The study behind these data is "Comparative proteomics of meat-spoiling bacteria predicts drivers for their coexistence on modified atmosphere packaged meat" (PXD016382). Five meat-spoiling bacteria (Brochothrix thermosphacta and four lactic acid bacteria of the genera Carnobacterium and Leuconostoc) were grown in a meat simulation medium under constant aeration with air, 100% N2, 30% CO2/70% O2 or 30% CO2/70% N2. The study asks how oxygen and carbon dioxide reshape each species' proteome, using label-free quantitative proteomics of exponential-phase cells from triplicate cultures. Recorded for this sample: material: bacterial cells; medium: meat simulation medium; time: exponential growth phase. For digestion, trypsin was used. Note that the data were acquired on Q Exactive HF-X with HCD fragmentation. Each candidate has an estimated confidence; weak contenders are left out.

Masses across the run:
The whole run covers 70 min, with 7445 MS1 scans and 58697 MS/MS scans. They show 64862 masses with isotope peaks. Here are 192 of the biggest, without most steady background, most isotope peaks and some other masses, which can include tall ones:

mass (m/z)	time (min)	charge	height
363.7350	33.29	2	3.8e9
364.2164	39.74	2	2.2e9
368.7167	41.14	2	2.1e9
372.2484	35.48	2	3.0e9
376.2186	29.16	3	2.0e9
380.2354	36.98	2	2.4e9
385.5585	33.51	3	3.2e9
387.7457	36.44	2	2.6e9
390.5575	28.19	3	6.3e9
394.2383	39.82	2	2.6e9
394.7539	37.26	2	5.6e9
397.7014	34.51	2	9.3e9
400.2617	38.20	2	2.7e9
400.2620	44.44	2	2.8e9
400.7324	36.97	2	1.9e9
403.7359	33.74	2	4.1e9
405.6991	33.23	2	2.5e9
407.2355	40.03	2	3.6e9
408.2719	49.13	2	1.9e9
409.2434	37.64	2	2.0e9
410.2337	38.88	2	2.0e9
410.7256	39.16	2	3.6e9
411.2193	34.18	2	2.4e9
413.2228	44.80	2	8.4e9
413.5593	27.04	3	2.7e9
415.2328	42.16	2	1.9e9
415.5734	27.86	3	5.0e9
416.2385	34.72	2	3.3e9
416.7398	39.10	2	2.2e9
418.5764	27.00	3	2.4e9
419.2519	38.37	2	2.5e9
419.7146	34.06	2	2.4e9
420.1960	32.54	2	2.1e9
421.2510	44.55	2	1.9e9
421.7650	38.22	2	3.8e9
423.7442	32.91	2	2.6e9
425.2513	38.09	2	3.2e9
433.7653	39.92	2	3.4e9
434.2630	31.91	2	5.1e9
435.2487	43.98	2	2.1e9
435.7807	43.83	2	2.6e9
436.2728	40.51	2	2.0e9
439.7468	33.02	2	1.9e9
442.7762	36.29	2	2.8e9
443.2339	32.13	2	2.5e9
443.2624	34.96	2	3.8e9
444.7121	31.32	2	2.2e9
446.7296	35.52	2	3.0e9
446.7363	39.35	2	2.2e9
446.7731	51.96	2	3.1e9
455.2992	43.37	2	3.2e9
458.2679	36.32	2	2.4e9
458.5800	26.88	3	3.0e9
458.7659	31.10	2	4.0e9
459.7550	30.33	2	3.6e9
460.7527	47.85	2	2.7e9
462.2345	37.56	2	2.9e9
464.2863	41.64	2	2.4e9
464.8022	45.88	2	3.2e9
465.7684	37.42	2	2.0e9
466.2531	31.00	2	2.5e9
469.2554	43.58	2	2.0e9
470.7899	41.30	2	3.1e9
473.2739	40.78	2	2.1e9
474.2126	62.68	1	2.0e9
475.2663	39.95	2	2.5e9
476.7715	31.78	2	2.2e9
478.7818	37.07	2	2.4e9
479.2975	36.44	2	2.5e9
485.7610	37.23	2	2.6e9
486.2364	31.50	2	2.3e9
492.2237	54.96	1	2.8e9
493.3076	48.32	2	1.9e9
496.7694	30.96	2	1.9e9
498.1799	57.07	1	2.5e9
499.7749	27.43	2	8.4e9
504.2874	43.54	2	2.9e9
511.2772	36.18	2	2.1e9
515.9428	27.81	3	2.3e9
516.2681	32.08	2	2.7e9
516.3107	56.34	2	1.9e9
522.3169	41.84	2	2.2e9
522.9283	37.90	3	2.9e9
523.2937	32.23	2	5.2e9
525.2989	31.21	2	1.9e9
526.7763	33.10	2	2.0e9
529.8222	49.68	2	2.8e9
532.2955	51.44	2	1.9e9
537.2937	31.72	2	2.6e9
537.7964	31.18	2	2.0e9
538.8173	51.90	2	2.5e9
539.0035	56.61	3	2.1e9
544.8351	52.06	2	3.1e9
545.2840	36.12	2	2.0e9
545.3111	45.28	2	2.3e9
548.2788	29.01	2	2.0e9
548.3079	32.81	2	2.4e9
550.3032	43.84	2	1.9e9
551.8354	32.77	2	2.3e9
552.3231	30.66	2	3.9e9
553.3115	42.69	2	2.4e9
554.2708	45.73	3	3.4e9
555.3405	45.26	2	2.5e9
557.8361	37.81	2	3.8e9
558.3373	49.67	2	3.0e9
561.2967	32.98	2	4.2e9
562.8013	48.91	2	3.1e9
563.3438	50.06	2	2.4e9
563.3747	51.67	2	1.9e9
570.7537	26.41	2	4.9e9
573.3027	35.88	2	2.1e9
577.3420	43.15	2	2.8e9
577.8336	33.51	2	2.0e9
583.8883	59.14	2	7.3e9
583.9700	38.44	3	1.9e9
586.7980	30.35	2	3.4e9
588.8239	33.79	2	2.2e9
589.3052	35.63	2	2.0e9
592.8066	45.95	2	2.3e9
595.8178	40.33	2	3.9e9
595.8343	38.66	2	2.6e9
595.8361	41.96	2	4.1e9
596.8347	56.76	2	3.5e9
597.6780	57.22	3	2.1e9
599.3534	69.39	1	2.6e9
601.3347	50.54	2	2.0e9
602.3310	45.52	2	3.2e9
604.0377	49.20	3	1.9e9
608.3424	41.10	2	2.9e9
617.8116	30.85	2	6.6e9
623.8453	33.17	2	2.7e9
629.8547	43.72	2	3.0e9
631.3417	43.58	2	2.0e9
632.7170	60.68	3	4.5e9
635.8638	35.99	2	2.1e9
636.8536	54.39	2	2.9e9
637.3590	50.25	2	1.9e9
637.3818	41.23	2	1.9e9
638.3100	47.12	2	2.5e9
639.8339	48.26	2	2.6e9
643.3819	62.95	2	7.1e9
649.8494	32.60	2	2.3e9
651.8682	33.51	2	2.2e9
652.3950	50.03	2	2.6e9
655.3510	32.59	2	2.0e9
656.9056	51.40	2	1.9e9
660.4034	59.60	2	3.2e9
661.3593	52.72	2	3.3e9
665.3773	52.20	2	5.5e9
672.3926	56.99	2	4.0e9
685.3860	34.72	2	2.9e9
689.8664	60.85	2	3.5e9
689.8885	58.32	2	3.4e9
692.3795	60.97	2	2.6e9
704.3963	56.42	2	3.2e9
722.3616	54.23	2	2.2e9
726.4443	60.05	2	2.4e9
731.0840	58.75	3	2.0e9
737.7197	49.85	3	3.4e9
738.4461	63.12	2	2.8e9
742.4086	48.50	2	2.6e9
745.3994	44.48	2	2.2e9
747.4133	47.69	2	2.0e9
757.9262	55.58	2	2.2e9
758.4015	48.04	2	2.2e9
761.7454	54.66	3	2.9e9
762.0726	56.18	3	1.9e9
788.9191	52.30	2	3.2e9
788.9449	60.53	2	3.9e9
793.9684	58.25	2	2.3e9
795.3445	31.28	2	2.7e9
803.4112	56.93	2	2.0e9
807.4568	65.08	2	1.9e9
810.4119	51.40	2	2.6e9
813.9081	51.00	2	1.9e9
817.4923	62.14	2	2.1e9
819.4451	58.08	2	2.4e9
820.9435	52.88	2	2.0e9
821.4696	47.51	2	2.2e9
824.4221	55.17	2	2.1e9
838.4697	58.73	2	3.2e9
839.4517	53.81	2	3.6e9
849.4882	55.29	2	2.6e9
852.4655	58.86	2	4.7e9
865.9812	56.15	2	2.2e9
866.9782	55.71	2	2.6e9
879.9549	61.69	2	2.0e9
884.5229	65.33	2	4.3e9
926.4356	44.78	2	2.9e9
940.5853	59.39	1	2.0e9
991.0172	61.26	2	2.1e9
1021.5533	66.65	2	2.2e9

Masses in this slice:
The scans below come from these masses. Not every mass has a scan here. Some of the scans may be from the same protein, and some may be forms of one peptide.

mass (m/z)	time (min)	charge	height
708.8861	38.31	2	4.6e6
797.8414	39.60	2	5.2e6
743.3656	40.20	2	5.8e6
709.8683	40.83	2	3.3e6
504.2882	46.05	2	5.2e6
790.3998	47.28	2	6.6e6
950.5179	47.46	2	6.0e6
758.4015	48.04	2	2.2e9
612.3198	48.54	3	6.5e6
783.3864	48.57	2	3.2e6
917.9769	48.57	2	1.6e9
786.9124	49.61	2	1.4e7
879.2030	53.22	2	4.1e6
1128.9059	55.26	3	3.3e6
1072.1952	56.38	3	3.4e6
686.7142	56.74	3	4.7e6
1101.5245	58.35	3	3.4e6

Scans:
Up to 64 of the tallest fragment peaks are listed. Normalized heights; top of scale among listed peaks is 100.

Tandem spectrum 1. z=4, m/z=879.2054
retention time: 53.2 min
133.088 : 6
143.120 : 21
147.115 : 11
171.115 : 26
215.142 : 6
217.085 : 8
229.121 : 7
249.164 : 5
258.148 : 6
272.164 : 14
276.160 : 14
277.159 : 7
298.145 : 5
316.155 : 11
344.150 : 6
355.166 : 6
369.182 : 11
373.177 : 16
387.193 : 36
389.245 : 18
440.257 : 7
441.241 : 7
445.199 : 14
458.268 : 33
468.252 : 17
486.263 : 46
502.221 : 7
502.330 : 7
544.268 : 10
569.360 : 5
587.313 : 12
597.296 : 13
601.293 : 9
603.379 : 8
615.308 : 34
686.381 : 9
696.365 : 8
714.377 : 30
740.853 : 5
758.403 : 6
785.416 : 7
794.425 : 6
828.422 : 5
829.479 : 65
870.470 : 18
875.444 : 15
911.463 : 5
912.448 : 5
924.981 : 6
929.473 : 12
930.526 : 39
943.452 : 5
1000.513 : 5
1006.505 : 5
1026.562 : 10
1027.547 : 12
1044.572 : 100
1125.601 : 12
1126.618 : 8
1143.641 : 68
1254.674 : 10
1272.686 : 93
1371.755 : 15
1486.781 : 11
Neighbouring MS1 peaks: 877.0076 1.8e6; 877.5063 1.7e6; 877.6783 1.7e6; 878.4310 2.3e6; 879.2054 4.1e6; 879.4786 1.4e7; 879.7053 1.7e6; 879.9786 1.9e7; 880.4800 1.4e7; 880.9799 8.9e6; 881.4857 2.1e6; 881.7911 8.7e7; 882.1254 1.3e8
Labelled peaks: 143.120 = a2; 147.115 = y1; 171.115 = b2; 272.164 = b3; 794.425 = y7; 875.444 = y16²⁺; 924.981 = y17²⁺; 1006.505 = y9
Peptide: GLTEHVLSNGSTPAEGIVPANFVTNPDTGADFRK with an M+2 precursor
How sure: about even
Alternative assignments: GLTEHVLSN[Deamidated]GSTPAEGIVPANFVTNPDTGADFRK with an M+1 precursor, less likely
A deamidated peptide is hard to tell from a heavier isotope of the unmodified one.
Source protein: Peptide ABC transporter substrate-binding protein (BTBSAS_40076, A0A1D2L3X5), if the peptide is right

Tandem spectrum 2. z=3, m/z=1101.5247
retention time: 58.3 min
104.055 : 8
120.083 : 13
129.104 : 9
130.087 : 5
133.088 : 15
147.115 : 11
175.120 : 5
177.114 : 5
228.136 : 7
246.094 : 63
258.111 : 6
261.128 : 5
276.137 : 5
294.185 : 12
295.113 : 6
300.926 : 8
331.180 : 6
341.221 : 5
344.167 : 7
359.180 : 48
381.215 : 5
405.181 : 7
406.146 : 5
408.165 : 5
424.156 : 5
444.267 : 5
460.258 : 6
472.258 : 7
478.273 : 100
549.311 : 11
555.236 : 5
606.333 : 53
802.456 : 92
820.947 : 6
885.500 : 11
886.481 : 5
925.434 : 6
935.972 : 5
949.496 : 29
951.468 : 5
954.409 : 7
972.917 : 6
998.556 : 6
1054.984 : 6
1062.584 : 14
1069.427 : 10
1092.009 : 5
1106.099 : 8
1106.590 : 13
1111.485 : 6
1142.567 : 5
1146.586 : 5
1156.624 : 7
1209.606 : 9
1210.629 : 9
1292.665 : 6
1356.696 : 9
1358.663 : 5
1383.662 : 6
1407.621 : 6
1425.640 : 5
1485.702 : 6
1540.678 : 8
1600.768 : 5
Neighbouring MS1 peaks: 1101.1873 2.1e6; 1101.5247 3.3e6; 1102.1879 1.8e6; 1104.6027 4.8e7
Labelled peaks: -
Peptide: no reliable match

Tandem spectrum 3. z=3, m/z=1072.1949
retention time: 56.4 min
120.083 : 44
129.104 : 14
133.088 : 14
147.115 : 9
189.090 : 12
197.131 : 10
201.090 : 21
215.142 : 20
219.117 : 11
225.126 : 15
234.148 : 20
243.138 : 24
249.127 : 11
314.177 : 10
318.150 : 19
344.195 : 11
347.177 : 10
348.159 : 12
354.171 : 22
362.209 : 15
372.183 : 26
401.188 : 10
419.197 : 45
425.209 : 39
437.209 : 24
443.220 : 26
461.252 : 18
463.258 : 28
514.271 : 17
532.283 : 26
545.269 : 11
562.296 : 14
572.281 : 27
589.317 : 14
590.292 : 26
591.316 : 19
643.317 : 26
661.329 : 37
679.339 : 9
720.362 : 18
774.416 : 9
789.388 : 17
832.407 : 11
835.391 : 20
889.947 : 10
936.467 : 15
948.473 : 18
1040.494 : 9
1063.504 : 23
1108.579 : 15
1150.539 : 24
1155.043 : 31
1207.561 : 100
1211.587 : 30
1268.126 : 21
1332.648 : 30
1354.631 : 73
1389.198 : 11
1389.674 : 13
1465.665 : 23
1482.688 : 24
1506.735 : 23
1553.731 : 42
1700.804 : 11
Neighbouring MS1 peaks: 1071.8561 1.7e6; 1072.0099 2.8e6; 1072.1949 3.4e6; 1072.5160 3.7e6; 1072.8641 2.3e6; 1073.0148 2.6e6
Labelled peaks: 120.083 = F immonium; 129.104 = y1-H2O; 147.115 = y1; 189.090 = b2; 318.150 = b3-H2O; 362.209 = internal-FTI; 419.197 = b4-H2O; 437.209 = b4; 461.252 = y3; 463.258 = internal-TFTI; 532.283 = b5-H2O; 572.281 = y4-NH3; 589.317 = y4; 661.329 = b6-H2O; 679.339 = b6; 774.416 = b7-H2O; 832.407 = y6; 889.947 = y15²⁺; 1040.494 = y18²⁺; 1155.043 = y20²⁺; 1211.587 = y21²⁺; 1268.126 = y22²⁺; 1332.648 = y23²⁺; 1389.198 = y24²⁺; 1506.735 = y12
Peptide: STFTIELLNDDADGSKPTAEYIQDQWQK with an M+1 precursor
How sure: highly likely
Source protein: Peptide ABC transporter substrate-binding protein (BTBSAS_40076, A0A1D2L3X5)

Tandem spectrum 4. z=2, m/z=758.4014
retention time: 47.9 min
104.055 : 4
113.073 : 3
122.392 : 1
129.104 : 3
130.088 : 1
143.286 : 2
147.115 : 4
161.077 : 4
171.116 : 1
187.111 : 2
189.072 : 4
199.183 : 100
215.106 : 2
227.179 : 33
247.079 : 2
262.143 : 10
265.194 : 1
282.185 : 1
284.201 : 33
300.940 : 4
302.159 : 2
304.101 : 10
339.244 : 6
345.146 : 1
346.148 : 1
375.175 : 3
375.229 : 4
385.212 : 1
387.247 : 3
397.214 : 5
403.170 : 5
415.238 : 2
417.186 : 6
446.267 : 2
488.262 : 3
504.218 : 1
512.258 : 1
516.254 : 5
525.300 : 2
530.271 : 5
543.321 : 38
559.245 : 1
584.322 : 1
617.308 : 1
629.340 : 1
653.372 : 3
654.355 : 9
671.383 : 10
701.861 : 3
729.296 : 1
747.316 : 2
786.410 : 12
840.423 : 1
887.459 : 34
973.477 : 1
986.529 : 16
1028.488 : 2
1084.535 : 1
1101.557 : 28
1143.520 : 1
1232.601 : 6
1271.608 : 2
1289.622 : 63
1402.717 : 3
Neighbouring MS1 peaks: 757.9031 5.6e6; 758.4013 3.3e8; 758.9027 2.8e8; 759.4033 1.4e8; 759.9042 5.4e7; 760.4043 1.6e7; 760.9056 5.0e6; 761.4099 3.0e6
Labelled peaks: 104.055 = M immonium; 129.104 = y1-H2O; 130.088 = y1-NH3; 147.115 = y1; 161.077 = internal-GM-CO; 171.116 = internal-IG; 187.111 = internal-DV-CO; 189.072 = internal-GM; 199.183 = a2; 215.106 = internal-DV; 227.179 = b2; 247.079 = internal-MD; 262.143 = y2; 282.185 = internal-PAL; 284.201 = b3; 302.159 = internal-IGM; 304.101 = internal-GMD; 345.146 = internal-TDQ; 346.148 = internal-MDV; 375.229 = y3; 387.247 = a4; 397.214 = internal-PALD; 403.170 = internal-GMDV; 415.238 = b4; 417.186 = internal-IGMD; 446.267 = y4; 512.258 = b5-H2O; 530.271 = b5; 543.321 = y5; 629.340 = b6; 653.372 = y6-H2O; 654.355 = y6-NH3; 671.383 = y6; 701.861 = y13²⁺; 786.410 = y7; 887.459 = y8; 973.477 = b9; 986.529 = y9; 1084.535 = y10-NH3; 1101.557 = y10; 1232.601 = y11; 1271.608 = y12-H2O; 1289.622 = y12; 1402.717 = y13
Peptide: IIGMDVTDQPALDK
How sure: almost certain
Source protein: Enolase (eno, A0A1D2K5L8)

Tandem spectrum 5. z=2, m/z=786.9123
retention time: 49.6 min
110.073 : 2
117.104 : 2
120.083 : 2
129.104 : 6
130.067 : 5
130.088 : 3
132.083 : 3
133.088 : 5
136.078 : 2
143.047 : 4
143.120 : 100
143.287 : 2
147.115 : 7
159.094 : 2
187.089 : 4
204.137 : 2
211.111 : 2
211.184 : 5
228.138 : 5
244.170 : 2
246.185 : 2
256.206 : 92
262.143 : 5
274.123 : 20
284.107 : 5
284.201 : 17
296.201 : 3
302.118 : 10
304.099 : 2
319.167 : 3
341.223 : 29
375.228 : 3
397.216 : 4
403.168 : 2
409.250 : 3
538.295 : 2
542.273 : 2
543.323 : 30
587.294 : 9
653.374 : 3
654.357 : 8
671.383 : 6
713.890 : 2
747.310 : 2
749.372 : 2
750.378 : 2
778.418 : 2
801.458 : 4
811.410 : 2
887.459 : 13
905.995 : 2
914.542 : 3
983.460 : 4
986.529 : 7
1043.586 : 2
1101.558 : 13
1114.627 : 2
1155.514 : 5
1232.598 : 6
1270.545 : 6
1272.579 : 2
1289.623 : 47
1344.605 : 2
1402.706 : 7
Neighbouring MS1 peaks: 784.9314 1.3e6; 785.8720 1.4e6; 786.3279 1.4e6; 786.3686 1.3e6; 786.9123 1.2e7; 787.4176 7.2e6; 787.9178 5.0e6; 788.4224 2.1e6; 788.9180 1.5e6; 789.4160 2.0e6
Against scan 4, the neutral mass is about 57.02 Da heavier. Recurring here: that scan's y5, y6, y8, y9, y10, y11, y12 and y13. Moved by the same mass: that scan's b2 to 284.201, b3 to 341.223, b5 to 587.294.
Labelled peaks: 129.104 = y1-H2O; 130.088 = y1-NH3; 143.120 = a1; 147.115 = y1; 256.206 = a2; 262.143 = y2; 284.201 = b2; 304.099 = internal-GMD; 341.223 = b3; 375.228 = y3; 397.216 = internal-PALD; 403.168 = internal-GMDV; 542.273 = y10-H2O²⁺; 543.323 = y5; 587.294 = b5; 653.374 = y6-H2O; 654.357 = y6-NH3; 671.383 = y6; 887.459 = y8; 986.529 = y9; 1101.558 = y10; 1232.598 = y11; 1289.623 = y12; 1402.706 = y13
Peptide: [Carbamidomethyl]-IIGMDVTDQPALDK
How sure: highly likely
Source protein: Enolase (eno, A0A1D2K5L8)

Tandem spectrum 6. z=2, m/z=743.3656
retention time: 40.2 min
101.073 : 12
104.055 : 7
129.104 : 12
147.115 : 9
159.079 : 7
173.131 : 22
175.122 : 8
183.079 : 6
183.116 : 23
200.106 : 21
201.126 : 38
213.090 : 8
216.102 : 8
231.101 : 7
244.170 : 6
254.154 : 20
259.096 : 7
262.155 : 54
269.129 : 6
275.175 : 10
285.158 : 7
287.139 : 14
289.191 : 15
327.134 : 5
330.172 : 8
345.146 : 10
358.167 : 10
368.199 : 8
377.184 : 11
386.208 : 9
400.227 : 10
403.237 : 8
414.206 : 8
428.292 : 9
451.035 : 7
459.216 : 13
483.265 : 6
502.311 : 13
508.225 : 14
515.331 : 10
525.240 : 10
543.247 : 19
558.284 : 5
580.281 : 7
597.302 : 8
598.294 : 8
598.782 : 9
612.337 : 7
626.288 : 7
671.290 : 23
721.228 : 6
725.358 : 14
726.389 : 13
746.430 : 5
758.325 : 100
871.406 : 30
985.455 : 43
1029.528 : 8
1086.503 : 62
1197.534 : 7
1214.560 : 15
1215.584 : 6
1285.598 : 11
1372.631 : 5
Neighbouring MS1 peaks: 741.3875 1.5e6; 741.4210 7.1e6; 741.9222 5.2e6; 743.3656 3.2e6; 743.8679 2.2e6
Labelled peaks: 101.073 = Q immonium; 104.055 = M immonium; 159.079 = internal-SA; 173.131 = a2; 175.122 = y1; 183.116 = b2-H2O; 200.106 = internal-AQ; 201.126 = b2; 216.102 = internal-TN; 244.170 = a3; 254.154 = b3-H2O; 262.155 = y2; 269.129 = internal-SAQ-H2O; 287.139 = internal-SAQ; 377.184 = y3; 400.227 = b4; 483.265 = b5-H2O; 508.225 = y4; 597.302 = b6-H2O; 598.294 = b6-NH3; 598.782 = y10-H2O²⁺; 671.290 = y5; 758.325 = y6; 871.406 = y7; 985.455 = y8; 1086.503 = y9; 1197.534 = y10-NH3; 1214.560 = y10; 1285.598 = y11; 1372.631 = y12
Peptide: LSAQTNISYMDSR
How sure: almost certain
Source protein: Peptide ABC transporter substrate-binding protein (BTBSAS_40076, A0A1D2L3X5)

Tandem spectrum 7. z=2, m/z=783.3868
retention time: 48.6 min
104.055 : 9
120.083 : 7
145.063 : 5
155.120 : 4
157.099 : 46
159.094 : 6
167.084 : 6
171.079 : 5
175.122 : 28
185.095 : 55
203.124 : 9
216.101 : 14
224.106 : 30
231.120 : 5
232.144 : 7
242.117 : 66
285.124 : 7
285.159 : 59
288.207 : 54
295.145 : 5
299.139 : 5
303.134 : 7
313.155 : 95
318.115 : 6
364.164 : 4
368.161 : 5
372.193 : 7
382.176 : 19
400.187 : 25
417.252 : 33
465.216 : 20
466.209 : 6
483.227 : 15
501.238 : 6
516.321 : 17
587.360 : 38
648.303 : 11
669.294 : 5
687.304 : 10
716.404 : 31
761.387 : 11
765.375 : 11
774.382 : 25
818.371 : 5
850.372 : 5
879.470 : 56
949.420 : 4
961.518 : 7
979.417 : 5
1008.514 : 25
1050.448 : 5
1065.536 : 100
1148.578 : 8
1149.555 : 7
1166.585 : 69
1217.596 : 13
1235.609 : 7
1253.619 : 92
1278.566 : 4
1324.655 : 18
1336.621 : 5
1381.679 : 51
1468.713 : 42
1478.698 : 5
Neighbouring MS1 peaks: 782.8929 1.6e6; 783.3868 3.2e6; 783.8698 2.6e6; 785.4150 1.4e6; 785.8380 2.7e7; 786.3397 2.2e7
Labelled peaks: 145.063 = internal-SG; 157.099 = a2; 167.084 = b2-H2O; 175.122 = y1; 185.095 = b2; 216.101 = internal-SGA; 224.106 = b3-H2O; 242.117 = b3; 285.159 = a4; 288.207 = y2; 295.145 = b4-H2O; 303.134 = internal-SGAS; 313.155 = b4; 372.193 = a5; 382.176 = b5-H2O; 400.187 = b5; 417.252 = y3; 483.227 = b6-H2O; 501.238 = b6; 516.321 = y4; 587.360 = y5; 669.294 = b8-H2O; 687.304 = b8; 716.404 = y6; 774.382 = p-H2O²⁺; 850.372 = b9; 879.470 = y7; 979.417 = b10; 1008.514 = y8; 1050.448 = b11; 1065.536 = y9; 1148.578 = y10-H2O; 1149.555 = y10-NH3; 1166.585 = y10; 1235.609 = y11-H2O; 1253.619 = y11; 1278.566 = b13; 1324.655 = y12; 1381.679 = y13; 1468.713 = y14
Peptide: PSGASTGEYEAVELR
How sure: almost certain
Source protein: Enolase (eno, A0A1D2K5L8)

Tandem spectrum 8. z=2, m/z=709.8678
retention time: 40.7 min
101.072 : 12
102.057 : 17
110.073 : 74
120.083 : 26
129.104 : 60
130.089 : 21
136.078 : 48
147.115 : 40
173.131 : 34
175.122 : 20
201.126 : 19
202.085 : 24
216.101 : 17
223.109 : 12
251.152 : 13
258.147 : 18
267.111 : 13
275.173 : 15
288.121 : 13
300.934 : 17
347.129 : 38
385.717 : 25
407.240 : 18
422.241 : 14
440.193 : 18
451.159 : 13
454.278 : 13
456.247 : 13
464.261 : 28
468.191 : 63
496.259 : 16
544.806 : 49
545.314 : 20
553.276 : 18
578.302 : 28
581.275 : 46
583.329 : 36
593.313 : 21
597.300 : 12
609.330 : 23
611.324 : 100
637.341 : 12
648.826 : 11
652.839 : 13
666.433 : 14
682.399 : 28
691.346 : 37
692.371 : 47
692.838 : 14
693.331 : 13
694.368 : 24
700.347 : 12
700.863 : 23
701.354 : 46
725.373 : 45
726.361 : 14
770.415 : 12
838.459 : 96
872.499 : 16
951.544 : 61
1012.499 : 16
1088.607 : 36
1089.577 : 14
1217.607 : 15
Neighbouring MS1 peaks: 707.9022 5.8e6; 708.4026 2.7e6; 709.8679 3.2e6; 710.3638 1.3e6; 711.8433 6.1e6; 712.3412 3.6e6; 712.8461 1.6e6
Labelled peaks: 102.057 = E immonium; 110.073 = H immonium; 120.083 = F immonium; 129.104 = y1-H2O; 130.089 = y1-NH3; 136.078 = Y immonium; 147.115 = y1; 202.085 = b2; 251.152 = internal-HI; 267.111 = internal-EH; 407.240 = y3; 440.193 = a4; 451.159 = b4-NH3; 464.261 = y4; 468.191 = b4; 544.806 = y9²⁺; 578.302 = y5; 581.275 = b5; 609.330 = y10²⁺; 652.839 = y11²⁺; 694.368 = b6; 700.863 = p-H2O²⁺; 701.354 = p-NH3²⁺; 725.373 = y6; 838.459 = y7; 951.544 = y8; 1012.499 = b9; 1088.607 = y9
Peptide: NSEHILFNGPYK
How sure: almost certain
Source protein: Peptide ABC transporter substrate-binding protein (BTBSAS_40076, A0A1D2L3X5)

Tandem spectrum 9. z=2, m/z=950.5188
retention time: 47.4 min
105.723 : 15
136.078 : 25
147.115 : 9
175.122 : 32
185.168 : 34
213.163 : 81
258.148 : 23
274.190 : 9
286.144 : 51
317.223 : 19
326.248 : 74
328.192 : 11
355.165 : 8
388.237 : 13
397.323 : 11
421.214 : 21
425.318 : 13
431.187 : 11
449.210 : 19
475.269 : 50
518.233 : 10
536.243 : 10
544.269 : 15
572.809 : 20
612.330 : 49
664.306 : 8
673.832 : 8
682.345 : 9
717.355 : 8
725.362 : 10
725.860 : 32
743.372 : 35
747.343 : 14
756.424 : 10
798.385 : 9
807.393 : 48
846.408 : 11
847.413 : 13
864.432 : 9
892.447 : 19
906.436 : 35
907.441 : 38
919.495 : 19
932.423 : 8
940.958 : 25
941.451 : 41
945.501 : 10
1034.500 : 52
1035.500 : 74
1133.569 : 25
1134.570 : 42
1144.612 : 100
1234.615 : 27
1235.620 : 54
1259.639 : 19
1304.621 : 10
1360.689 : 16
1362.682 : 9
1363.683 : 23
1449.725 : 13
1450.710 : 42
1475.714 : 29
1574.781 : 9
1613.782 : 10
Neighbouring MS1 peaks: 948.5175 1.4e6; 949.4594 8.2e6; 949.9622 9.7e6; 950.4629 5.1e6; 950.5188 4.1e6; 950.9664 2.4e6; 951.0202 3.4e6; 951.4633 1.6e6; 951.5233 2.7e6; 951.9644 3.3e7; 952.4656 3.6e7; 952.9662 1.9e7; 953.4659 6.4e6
Labelled peaks: 147.115 = y1; 185.168 = a2; 213.163 = b2; 317.223 = y3; 326.248 = b3; 328.192 = internal-LVD; 397.323 = a4; 425.318 = b4; 431.187 = internal-VDTD; 572.809 = y12²⁺; 756.424 = b7; 919.495 = y10; 1144.612 = y12; 1259.639 = y13; 1360.689 = y14; 1475.714 = y15; 1574.781 = y16
Peptide: VLLVDTDPQGNTSSGVGIK
How sure: almost certain
Source protein: Sporulation initiation inhibitor protein Soj (CNY62_05855, A0A1D2KG98)

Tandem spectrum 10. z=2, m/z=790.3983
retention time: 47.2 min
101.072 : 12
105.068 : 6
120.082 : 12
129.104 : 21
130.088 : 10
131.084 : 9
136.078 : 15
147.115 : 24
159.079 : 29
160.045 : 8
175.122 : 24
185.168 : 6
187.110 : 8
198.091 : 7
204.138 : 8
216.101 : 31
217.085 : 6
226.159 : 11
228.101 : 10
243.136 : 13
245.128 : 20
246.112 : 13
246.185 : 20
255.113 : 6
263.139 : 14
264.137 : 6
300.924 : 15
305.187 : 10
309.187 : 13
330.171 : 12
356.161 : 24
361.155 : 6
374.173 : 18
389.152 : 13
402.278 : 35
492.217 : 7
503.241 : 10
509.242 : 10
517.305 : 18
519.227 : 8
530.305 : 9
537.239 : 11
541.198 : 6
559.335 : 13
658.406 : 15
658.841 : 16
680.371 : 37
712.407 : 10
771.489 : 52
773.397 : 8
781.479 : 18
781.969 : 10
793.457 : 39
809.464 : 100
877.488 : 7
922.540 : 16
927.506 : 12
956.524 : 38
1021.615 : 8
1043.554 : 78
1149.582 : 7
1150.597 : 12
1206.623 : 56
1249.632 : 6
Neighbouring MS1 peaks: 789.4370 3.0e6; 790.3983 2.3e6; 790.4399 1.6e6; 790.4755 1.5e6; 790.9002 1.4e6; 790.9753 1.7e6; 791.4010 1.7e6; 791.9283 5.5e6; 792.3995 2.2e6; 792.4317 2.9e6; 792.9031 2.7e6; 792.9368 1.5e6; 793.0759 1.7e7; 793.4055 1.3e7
Labelled peaks: 101.072 = Q immonium; 129.104 = y1-H2O; 130.088 = y1-NH3; 131.084 = a2; 136.078 = Y immonium; 147.115 = y1; 159.079 = b2; 198.091 = internal-SQ-H2O; 216.101 = internal-SQ; 228.101 = b3-H2O; 246.112 = b3; 246.185 = y2; 356.161 = b4-H2O; 374.173 = b4; 402.278 = y4; 509.242 = a5; 517.305 = y5; 519.227 = b5-H2O; 537.239 = b5; 658.841 = y11-H2O²⁺; 680.371 = y6; 793.457 = y7; 956.524 = y8; 1043.554 = y9; 1206.623 = y10
Peptide: TGSQYSYLYDGVVK
How sure: almost certain
Source protein: Peptide ABC transporter substrate-binding protein (BTBSAS_40076, A0A1D2L3X5)
Probably mixed in: KPFSVVIPPPNVTGK/2 at m/z 790.48, with 204.138 = y2; 226.159 = b2; 305.187 = y3; 559.335 = b5; 658.406 = b6; 712.407 = y7; 771.489 = b7; 809.464 = y8; 1021.615 = y10

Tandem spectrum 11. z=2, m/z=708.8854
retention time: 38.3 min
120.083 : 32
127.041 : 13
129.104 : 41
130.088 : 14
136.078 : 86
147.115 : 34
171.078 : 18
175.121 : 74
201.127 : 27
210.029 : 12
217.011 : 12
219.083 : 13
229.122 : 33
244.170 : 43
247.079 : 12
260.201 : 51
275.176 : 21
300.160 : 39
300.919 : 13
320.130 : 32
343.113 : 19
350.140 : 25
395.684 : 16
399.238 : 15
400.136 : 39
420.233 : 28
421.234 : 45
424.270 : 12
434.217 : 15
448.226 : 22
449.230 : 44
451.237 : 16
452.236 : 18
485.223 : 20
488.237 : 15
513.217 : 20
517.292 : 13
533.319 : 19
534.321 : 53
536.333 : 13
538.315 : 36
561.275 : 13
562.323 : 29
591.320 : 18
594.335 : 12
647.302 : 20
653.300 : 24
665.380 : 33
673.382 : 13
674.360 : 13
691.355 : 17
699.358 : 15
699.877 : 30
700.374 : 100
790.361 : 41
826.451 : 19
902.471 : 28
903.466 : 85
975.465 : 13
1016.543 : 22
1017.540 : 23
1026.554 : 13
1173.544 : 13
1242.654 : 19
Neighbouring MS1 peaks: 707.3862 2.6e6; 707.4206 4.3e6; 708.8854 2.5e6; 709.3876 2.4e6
Labelled peaks: 175.121 = y1; 399.238 = b3; 591.320 = y5; 699.877 = p-H2O²⁺; 700.374 = p-NH3²⁺; 826.451 = b7; 1026.554 = b9; 1242.654 = b11
Peptide: RLENALETVSER
How sure: highly likely
Source protein: Sporulation initiation inhibitor protein Soj (CNY62_05855, A0A1D2KG98)

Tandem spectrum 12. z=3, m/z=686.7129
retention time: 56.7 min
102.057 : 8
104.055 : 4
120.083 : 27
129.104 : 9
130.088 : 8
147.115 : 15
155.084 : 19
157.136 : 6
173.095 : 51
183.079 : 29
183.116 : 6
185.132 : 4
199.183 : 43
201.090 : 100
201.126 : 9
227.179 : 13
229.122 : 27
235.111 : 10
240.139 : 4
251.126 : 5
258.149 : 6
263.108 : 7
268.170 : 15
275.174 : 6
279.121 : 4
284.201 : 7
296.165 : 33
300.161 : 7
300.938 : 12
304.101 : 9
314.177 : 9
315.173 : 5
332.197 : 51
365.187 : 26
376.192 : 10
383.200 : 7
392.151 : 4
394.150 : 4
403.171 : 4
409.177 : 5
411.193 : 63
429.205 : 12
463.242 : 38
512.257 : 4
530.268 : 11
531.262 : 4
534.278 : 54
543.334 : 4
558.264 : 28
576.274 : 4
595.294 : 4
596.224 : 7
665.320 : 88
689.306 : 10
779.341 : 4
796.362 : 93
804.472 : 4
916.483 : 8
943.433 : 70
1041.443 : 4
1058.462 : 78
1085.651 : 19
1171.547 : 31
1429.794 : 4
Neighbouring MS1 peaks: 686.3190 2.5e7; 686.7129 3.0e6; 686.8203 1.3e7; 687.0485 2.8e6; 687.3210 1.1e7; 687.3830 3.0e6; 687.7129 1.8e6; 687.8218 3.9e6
Labelled peaks: 104.055 = M immonium; 129.104 = y1-H2O; 130.088 = y1-NH3; 147.115 = y1; 199.183 = a2; 227.179 = b2; 284.201 = b3; 512.257 = b5-H2O; 530.268 = b5; 543.334 = y9²⁺; 804.472 = y6; 916.483 = y16²⁺; 1085.651 = y9; 1429.794 = y12
Peptide: IIGMDVTDQPALDK[Carbamidomethyl]LMIK
How sure: less likely
Alternative assignments: IIGMDVTDQPALDKLM[Carbamidomethyl]IK, less likely
The peaks do not settle the modification site.
Source protein: Enolase (eno, A0A1D2K5L8), if the peptide is right

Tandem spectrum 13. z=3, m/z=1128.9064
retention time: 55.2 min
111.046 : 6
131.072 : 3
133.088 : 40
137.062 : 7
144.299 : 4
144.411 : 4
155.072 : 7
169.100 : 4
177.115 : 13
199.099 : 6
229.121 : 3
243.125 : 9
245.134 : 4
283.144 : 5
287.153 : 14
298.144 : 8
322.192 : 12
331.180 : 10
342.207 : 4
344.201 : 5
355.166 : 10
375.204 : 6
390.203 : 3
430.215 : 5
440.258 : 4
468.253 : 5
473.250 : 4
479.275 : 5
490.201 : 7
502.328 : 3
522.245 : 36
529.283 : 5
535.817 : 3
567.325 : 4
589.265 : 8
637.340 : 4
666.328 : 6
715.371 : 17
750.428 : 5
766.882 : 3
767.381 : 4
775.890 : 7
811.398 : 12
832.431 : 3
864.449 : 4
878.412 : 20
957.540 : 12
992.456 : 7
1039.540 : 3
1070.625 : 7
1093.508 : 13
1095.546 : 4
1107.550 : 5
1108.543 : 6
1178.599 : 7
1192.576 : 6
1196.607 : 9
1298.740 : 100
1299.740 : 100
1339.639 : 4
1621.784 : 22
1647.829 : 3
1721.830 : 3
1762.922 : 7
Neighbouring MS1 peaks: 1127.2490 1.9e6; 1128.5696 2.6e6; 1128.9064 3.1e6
Labelled peaks: 283.144 = y5²⁺; 298.144 = internal-PAE; 322.192 = y2; 355.166 = internal-PAEG; 430.215 = internal-PANF; 468.253 = internal-PAEGI; 529.283 = internal-PANFV; 567.325 = internal-PAEGIV; 637.340 = b6; 666.328 = y6; 750.428 = b7; 766.882 = b16-H2O²⁺; 767.381 = b16-H2O²⁺+i; 775.890 = b16²⁺; 811.398 = y15²⁺; 832.431 = b17²⁺; 878.412 = y8; 992.456 = y9; 1093.508 = y10; 1178.599 = b12-H2O; 1192.576 = y11; 1196.607 = b12; 1339.639 = y12; 1621.784 = y15; 1762.922 = b18
Peptide: GLTEHVLSNGSTPAEGIVPANFVTNPDTGADFR with an M+1 precursor
How sure: highly likely
Source protein: Peptide ABC transporter substrate-binding protein (BTBSAS_40076, A0A1D2L3X5)

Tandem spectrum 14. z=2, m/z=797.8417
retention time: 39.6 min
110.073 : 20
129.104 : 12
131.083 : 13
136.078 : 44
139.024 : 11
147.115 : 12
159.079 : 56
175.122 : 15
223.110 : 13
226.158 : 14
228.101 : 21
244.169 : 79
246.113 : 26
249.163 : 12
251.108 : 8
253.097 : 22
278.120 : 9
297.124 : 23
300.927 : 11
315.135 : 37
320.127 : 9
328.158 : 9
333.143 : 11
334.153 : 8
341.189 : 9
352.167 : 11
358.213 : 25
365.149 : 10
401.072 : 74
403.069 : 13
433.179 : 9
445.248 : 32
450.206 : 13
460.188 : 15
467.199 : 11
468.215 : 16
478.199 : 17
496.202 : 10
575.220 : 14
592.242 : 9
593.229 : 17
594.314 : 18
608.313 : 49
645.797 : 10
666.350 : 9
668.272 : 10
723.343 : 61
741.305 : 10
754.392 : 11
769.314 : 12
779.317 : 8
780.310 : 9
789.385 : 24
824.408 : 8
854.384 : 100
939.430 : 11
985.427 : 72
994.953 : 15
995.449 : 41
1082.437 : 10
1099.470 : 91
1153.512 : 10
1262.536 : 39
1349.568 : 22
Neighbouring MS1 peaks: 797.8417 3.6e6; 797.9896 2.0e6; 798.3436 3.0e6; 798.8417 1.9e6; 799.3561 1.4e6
Labelled peaks: 129.104 = y1-H2O; 131.083 = a2; 136.078 = Y immonium; 147.115 = y1; 159.079 = b2; 223.110 = internal-SY-CO; 226.158 = y2-H2O; 228.101 = b3-H2O; 244.169 = y2; 246.113 = b3; 251.108 = internal-SY; 278.120 = internal-YN; 315.135 = b4-H2O; 333.143 = b4; 341.189 = y3-NH3; 358.213 = y3; 365.149 = internal-SYN; 445.248 = y4; 478.199 = b5-H2O; 592.242 = b6-H2O; 593.229 = b6-NH3; 608.313 = y5; 723.343 = y6; 741.305 = b7; 854.384 = y7; 985.427 = y8; 1082.437 = y9-NH3; 1099.470 = y9; 1262.536 = y10; 1349.568 = y11
Peptide: TGSSYNMMDYSNPK
How sure: almost certain
Source protein: Peptide ABC transporter substrate-binding protein (BTBSAS_40076, A0A1D2L3X5)

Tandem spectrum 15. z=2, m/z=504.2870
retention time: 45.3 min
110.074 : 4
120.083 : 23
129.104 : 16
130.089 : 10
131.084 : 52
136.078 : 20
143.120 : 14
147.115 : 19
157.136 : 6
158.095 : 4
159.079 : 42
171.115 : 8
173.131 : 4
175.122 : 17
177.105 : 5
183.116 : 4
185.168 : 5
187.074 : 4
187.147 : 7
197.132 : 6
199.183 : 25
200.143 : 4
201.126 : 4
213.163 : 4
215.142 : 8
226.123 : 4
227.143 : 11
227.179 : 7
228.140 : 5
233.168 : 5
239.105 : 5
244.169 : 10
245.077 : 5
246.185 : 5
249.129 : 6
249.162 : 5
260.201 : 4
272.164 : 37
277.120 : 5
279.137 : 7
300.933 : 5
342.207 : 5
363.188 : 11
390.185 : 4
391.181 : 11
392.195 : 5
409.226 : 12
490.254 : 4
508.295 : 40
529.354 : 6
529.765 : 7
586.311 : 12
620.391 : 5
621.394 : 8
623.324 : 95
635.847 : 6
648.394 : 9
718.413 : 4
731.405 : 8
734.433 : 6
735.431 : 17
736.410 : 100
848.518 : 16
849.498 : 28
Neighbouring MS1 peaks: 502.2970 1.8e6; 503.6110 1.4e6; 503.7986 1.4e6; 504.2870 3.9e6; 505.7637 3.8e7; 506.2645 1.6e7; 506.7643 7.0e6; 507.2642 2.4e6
Labelled peaks: 131.084 = a2; 136.078 = Y immonium; 158.095 = y1-NH3; 159.079 = b2; 175.122 = y1; 199.183 = internal-II-CO; 227.179 = internal-II; 244.169 = a3; 272.164 = b3; 342.207 = internal-IID; 392.195 = y3-NH3; 409.226 = y3; 508.295 = y4; 623.324 = y5; 736.410 = y6; 849.498 = y7
Peptide: SAIIDVYAR
How sure: almost certain
Source protein: Enolase (eno, A0A1D2K5L8)

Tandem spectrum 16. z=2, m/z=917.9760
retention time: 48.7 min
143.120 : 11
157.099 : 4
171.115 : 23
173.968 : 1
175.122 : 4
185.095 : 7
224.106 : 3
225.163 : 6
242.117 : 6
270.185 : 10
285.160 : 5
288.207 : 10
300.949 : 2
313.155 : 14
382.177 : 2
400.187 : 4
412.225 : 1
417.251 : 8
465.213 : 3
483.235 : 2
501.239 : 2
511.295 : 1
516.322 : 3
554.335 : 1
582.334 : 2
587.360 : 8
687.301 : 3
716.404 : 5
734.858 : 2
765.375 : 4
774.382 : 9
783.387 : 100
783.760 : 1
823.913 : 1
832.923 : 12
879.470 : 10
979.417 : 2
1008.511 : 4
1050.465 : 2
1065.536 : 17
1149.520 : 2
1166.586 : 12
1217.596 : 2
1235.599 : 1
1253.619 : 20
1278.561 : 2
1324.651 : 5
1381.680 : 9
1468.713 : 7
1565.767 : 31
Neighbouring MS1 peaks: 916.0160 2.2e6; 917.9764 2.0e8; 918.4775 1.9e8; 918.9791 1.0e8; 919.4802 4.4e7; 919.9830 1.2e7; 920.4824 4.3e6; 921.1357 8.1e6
Compared with scan 7, the neutral mass is about 269.18 Da heavier. The two peak together, so the shorter may have broken off the longer in the ion source. Recurring here: that scan's y7, y8, y9, y10, y11, y12, y13 and y14. Shifted by that mass: that scan's b3 to 511.295 (b6 here), b4 to 582.334 (b7 here).
Labelled peaks: 143.120 = a2; 157.099 = internal-PS-CO; 171.115 = b2; 175.122 = y1; 185.095 = internal-PS; 224.106 = internal-PSG-H2O; 242.117 = internal-PSG; 270.185 = b3; 288.207 = y2; 313.155 = internal-PSGA; 400.187 = internal-PSGAS; 417.251 = y3; 501.239 = internal-PSGAST; 511.295 = b6; 516.322 = y4; 554.335 = a7; 582.334 = b7; 587.360 = y5; 716.404 = y6; 734.858 = y14²⁺; 774.382 = y15-H2O²⁺; 783.387 = y15²⁺; 823.913 = y16-H2O²⁺; 832.923 = y16²⁺; 879.470 = y7; 1008.511 = y8; 1065.536 = y9; 1166.586 = y10; 1235.599 = y11-H2O; 1253.619 = y11; 1324.651 = y12; 1381.680 = y13; 1468.713 = y14; 1565.767 = y15
Peptide: GIVPSGASTGEYEAVELR
How sure: almost certain
Source protein: Enolase (eno, A0A1D2K5L8)

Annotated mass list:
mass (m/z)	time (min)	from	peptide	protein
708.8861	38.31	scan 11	RLENALETVSER	Sporulation initiation inhibitor protein Soj (A0A1D2KG98)
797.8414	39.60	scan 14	TGSSYNMMDYSNPK	Peptide ABC transporter substrate-binding protein (A0A1D2L3X5)
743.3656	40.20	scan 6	LSAQTNISYMDSR	Peptide ABC transporter substrate-binding protein (A0A1D2L3X5)
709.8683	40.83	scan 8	NSEHILFNGPYK	Peptide ABC transporter substrate-binding protein (A0A1D2L3X5)
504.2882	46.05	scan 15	SAIIDVYAR	eno
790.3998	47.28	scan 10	TGSQYSYLYDGVVK	Peptide ABC transporter substrate-binding protein (A0A1D2L3X5)
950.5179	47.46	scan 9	VLLVDTDPQGNTSSGVGIK	Sporulation initiation inhibitor protein Soj (A0A1D2KG98)
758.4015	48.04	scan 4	IIGMDVTDQPALDK	eno
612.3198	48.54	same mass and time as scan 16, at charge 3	GIVPSGASTGEYEAVELR	eno
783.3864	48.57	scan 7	PSGASTGEYEAVELR	eno
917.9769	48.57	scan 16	GIVPSGASTGEYEAVELR	eno
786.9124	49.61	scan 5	[Carbamidomethyl]-IIGMDVTDQPALDK	eno
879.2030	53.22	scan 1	GLTEHVLSNGSTPAEGIVPANFVTNPDTGADFRK with an M+2 precursor (only a guess)	Peptide ABC transporter substrate-binding protein (A0A1D2L3X5), if the peptide is right
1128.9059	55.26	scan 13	GLTEHVLSNGSTPAEGIVPANFVTNPDTGADFR with an M+1 precursor	Peptide ABC transporter substrate-binding protein (A0A1D2L3X5)
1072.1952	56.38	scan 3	STFTIELLNDDADGSKPTAEYIQDQWQK with an M+1 precursor	Peptide ABC transporter substrate-binding protein (A0A1D2L3X5)
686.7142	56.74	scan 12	IIGMDVTDQPALDK[Carbamidomethyl]LMIK (only a guess)	eno, if the peptide is right
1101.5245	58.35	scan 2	unassigned	-

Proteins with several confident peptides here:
- Scans 3, 6, 8, 10, 13 and 14: 6 peptides of Peptide ABC transporter substrate-binding protein (BTBSAS_40076, A0A1D2L3X5). These scans cover residues 45-57, 135-148, 211-222, 332-364, 392-419 and 468-481 of its 554 residues. Scan 1 may belong here too.
- Scans 4, 5, 7, 15 and 16: 4 peptides of Enolase (eno, A0A1D2K5L8). These scans cover residues 2-10, 35-52 and 79-92 of its 431 residues. Scan 12 may belong here too.
- Scans 9 and 11: 2 peptides of Sporulation initiation inhibitor protein Soj (CNY62_05855, A0A1D2KG98). These scans cover residues 34-52 and 107-118 of its 253 residues.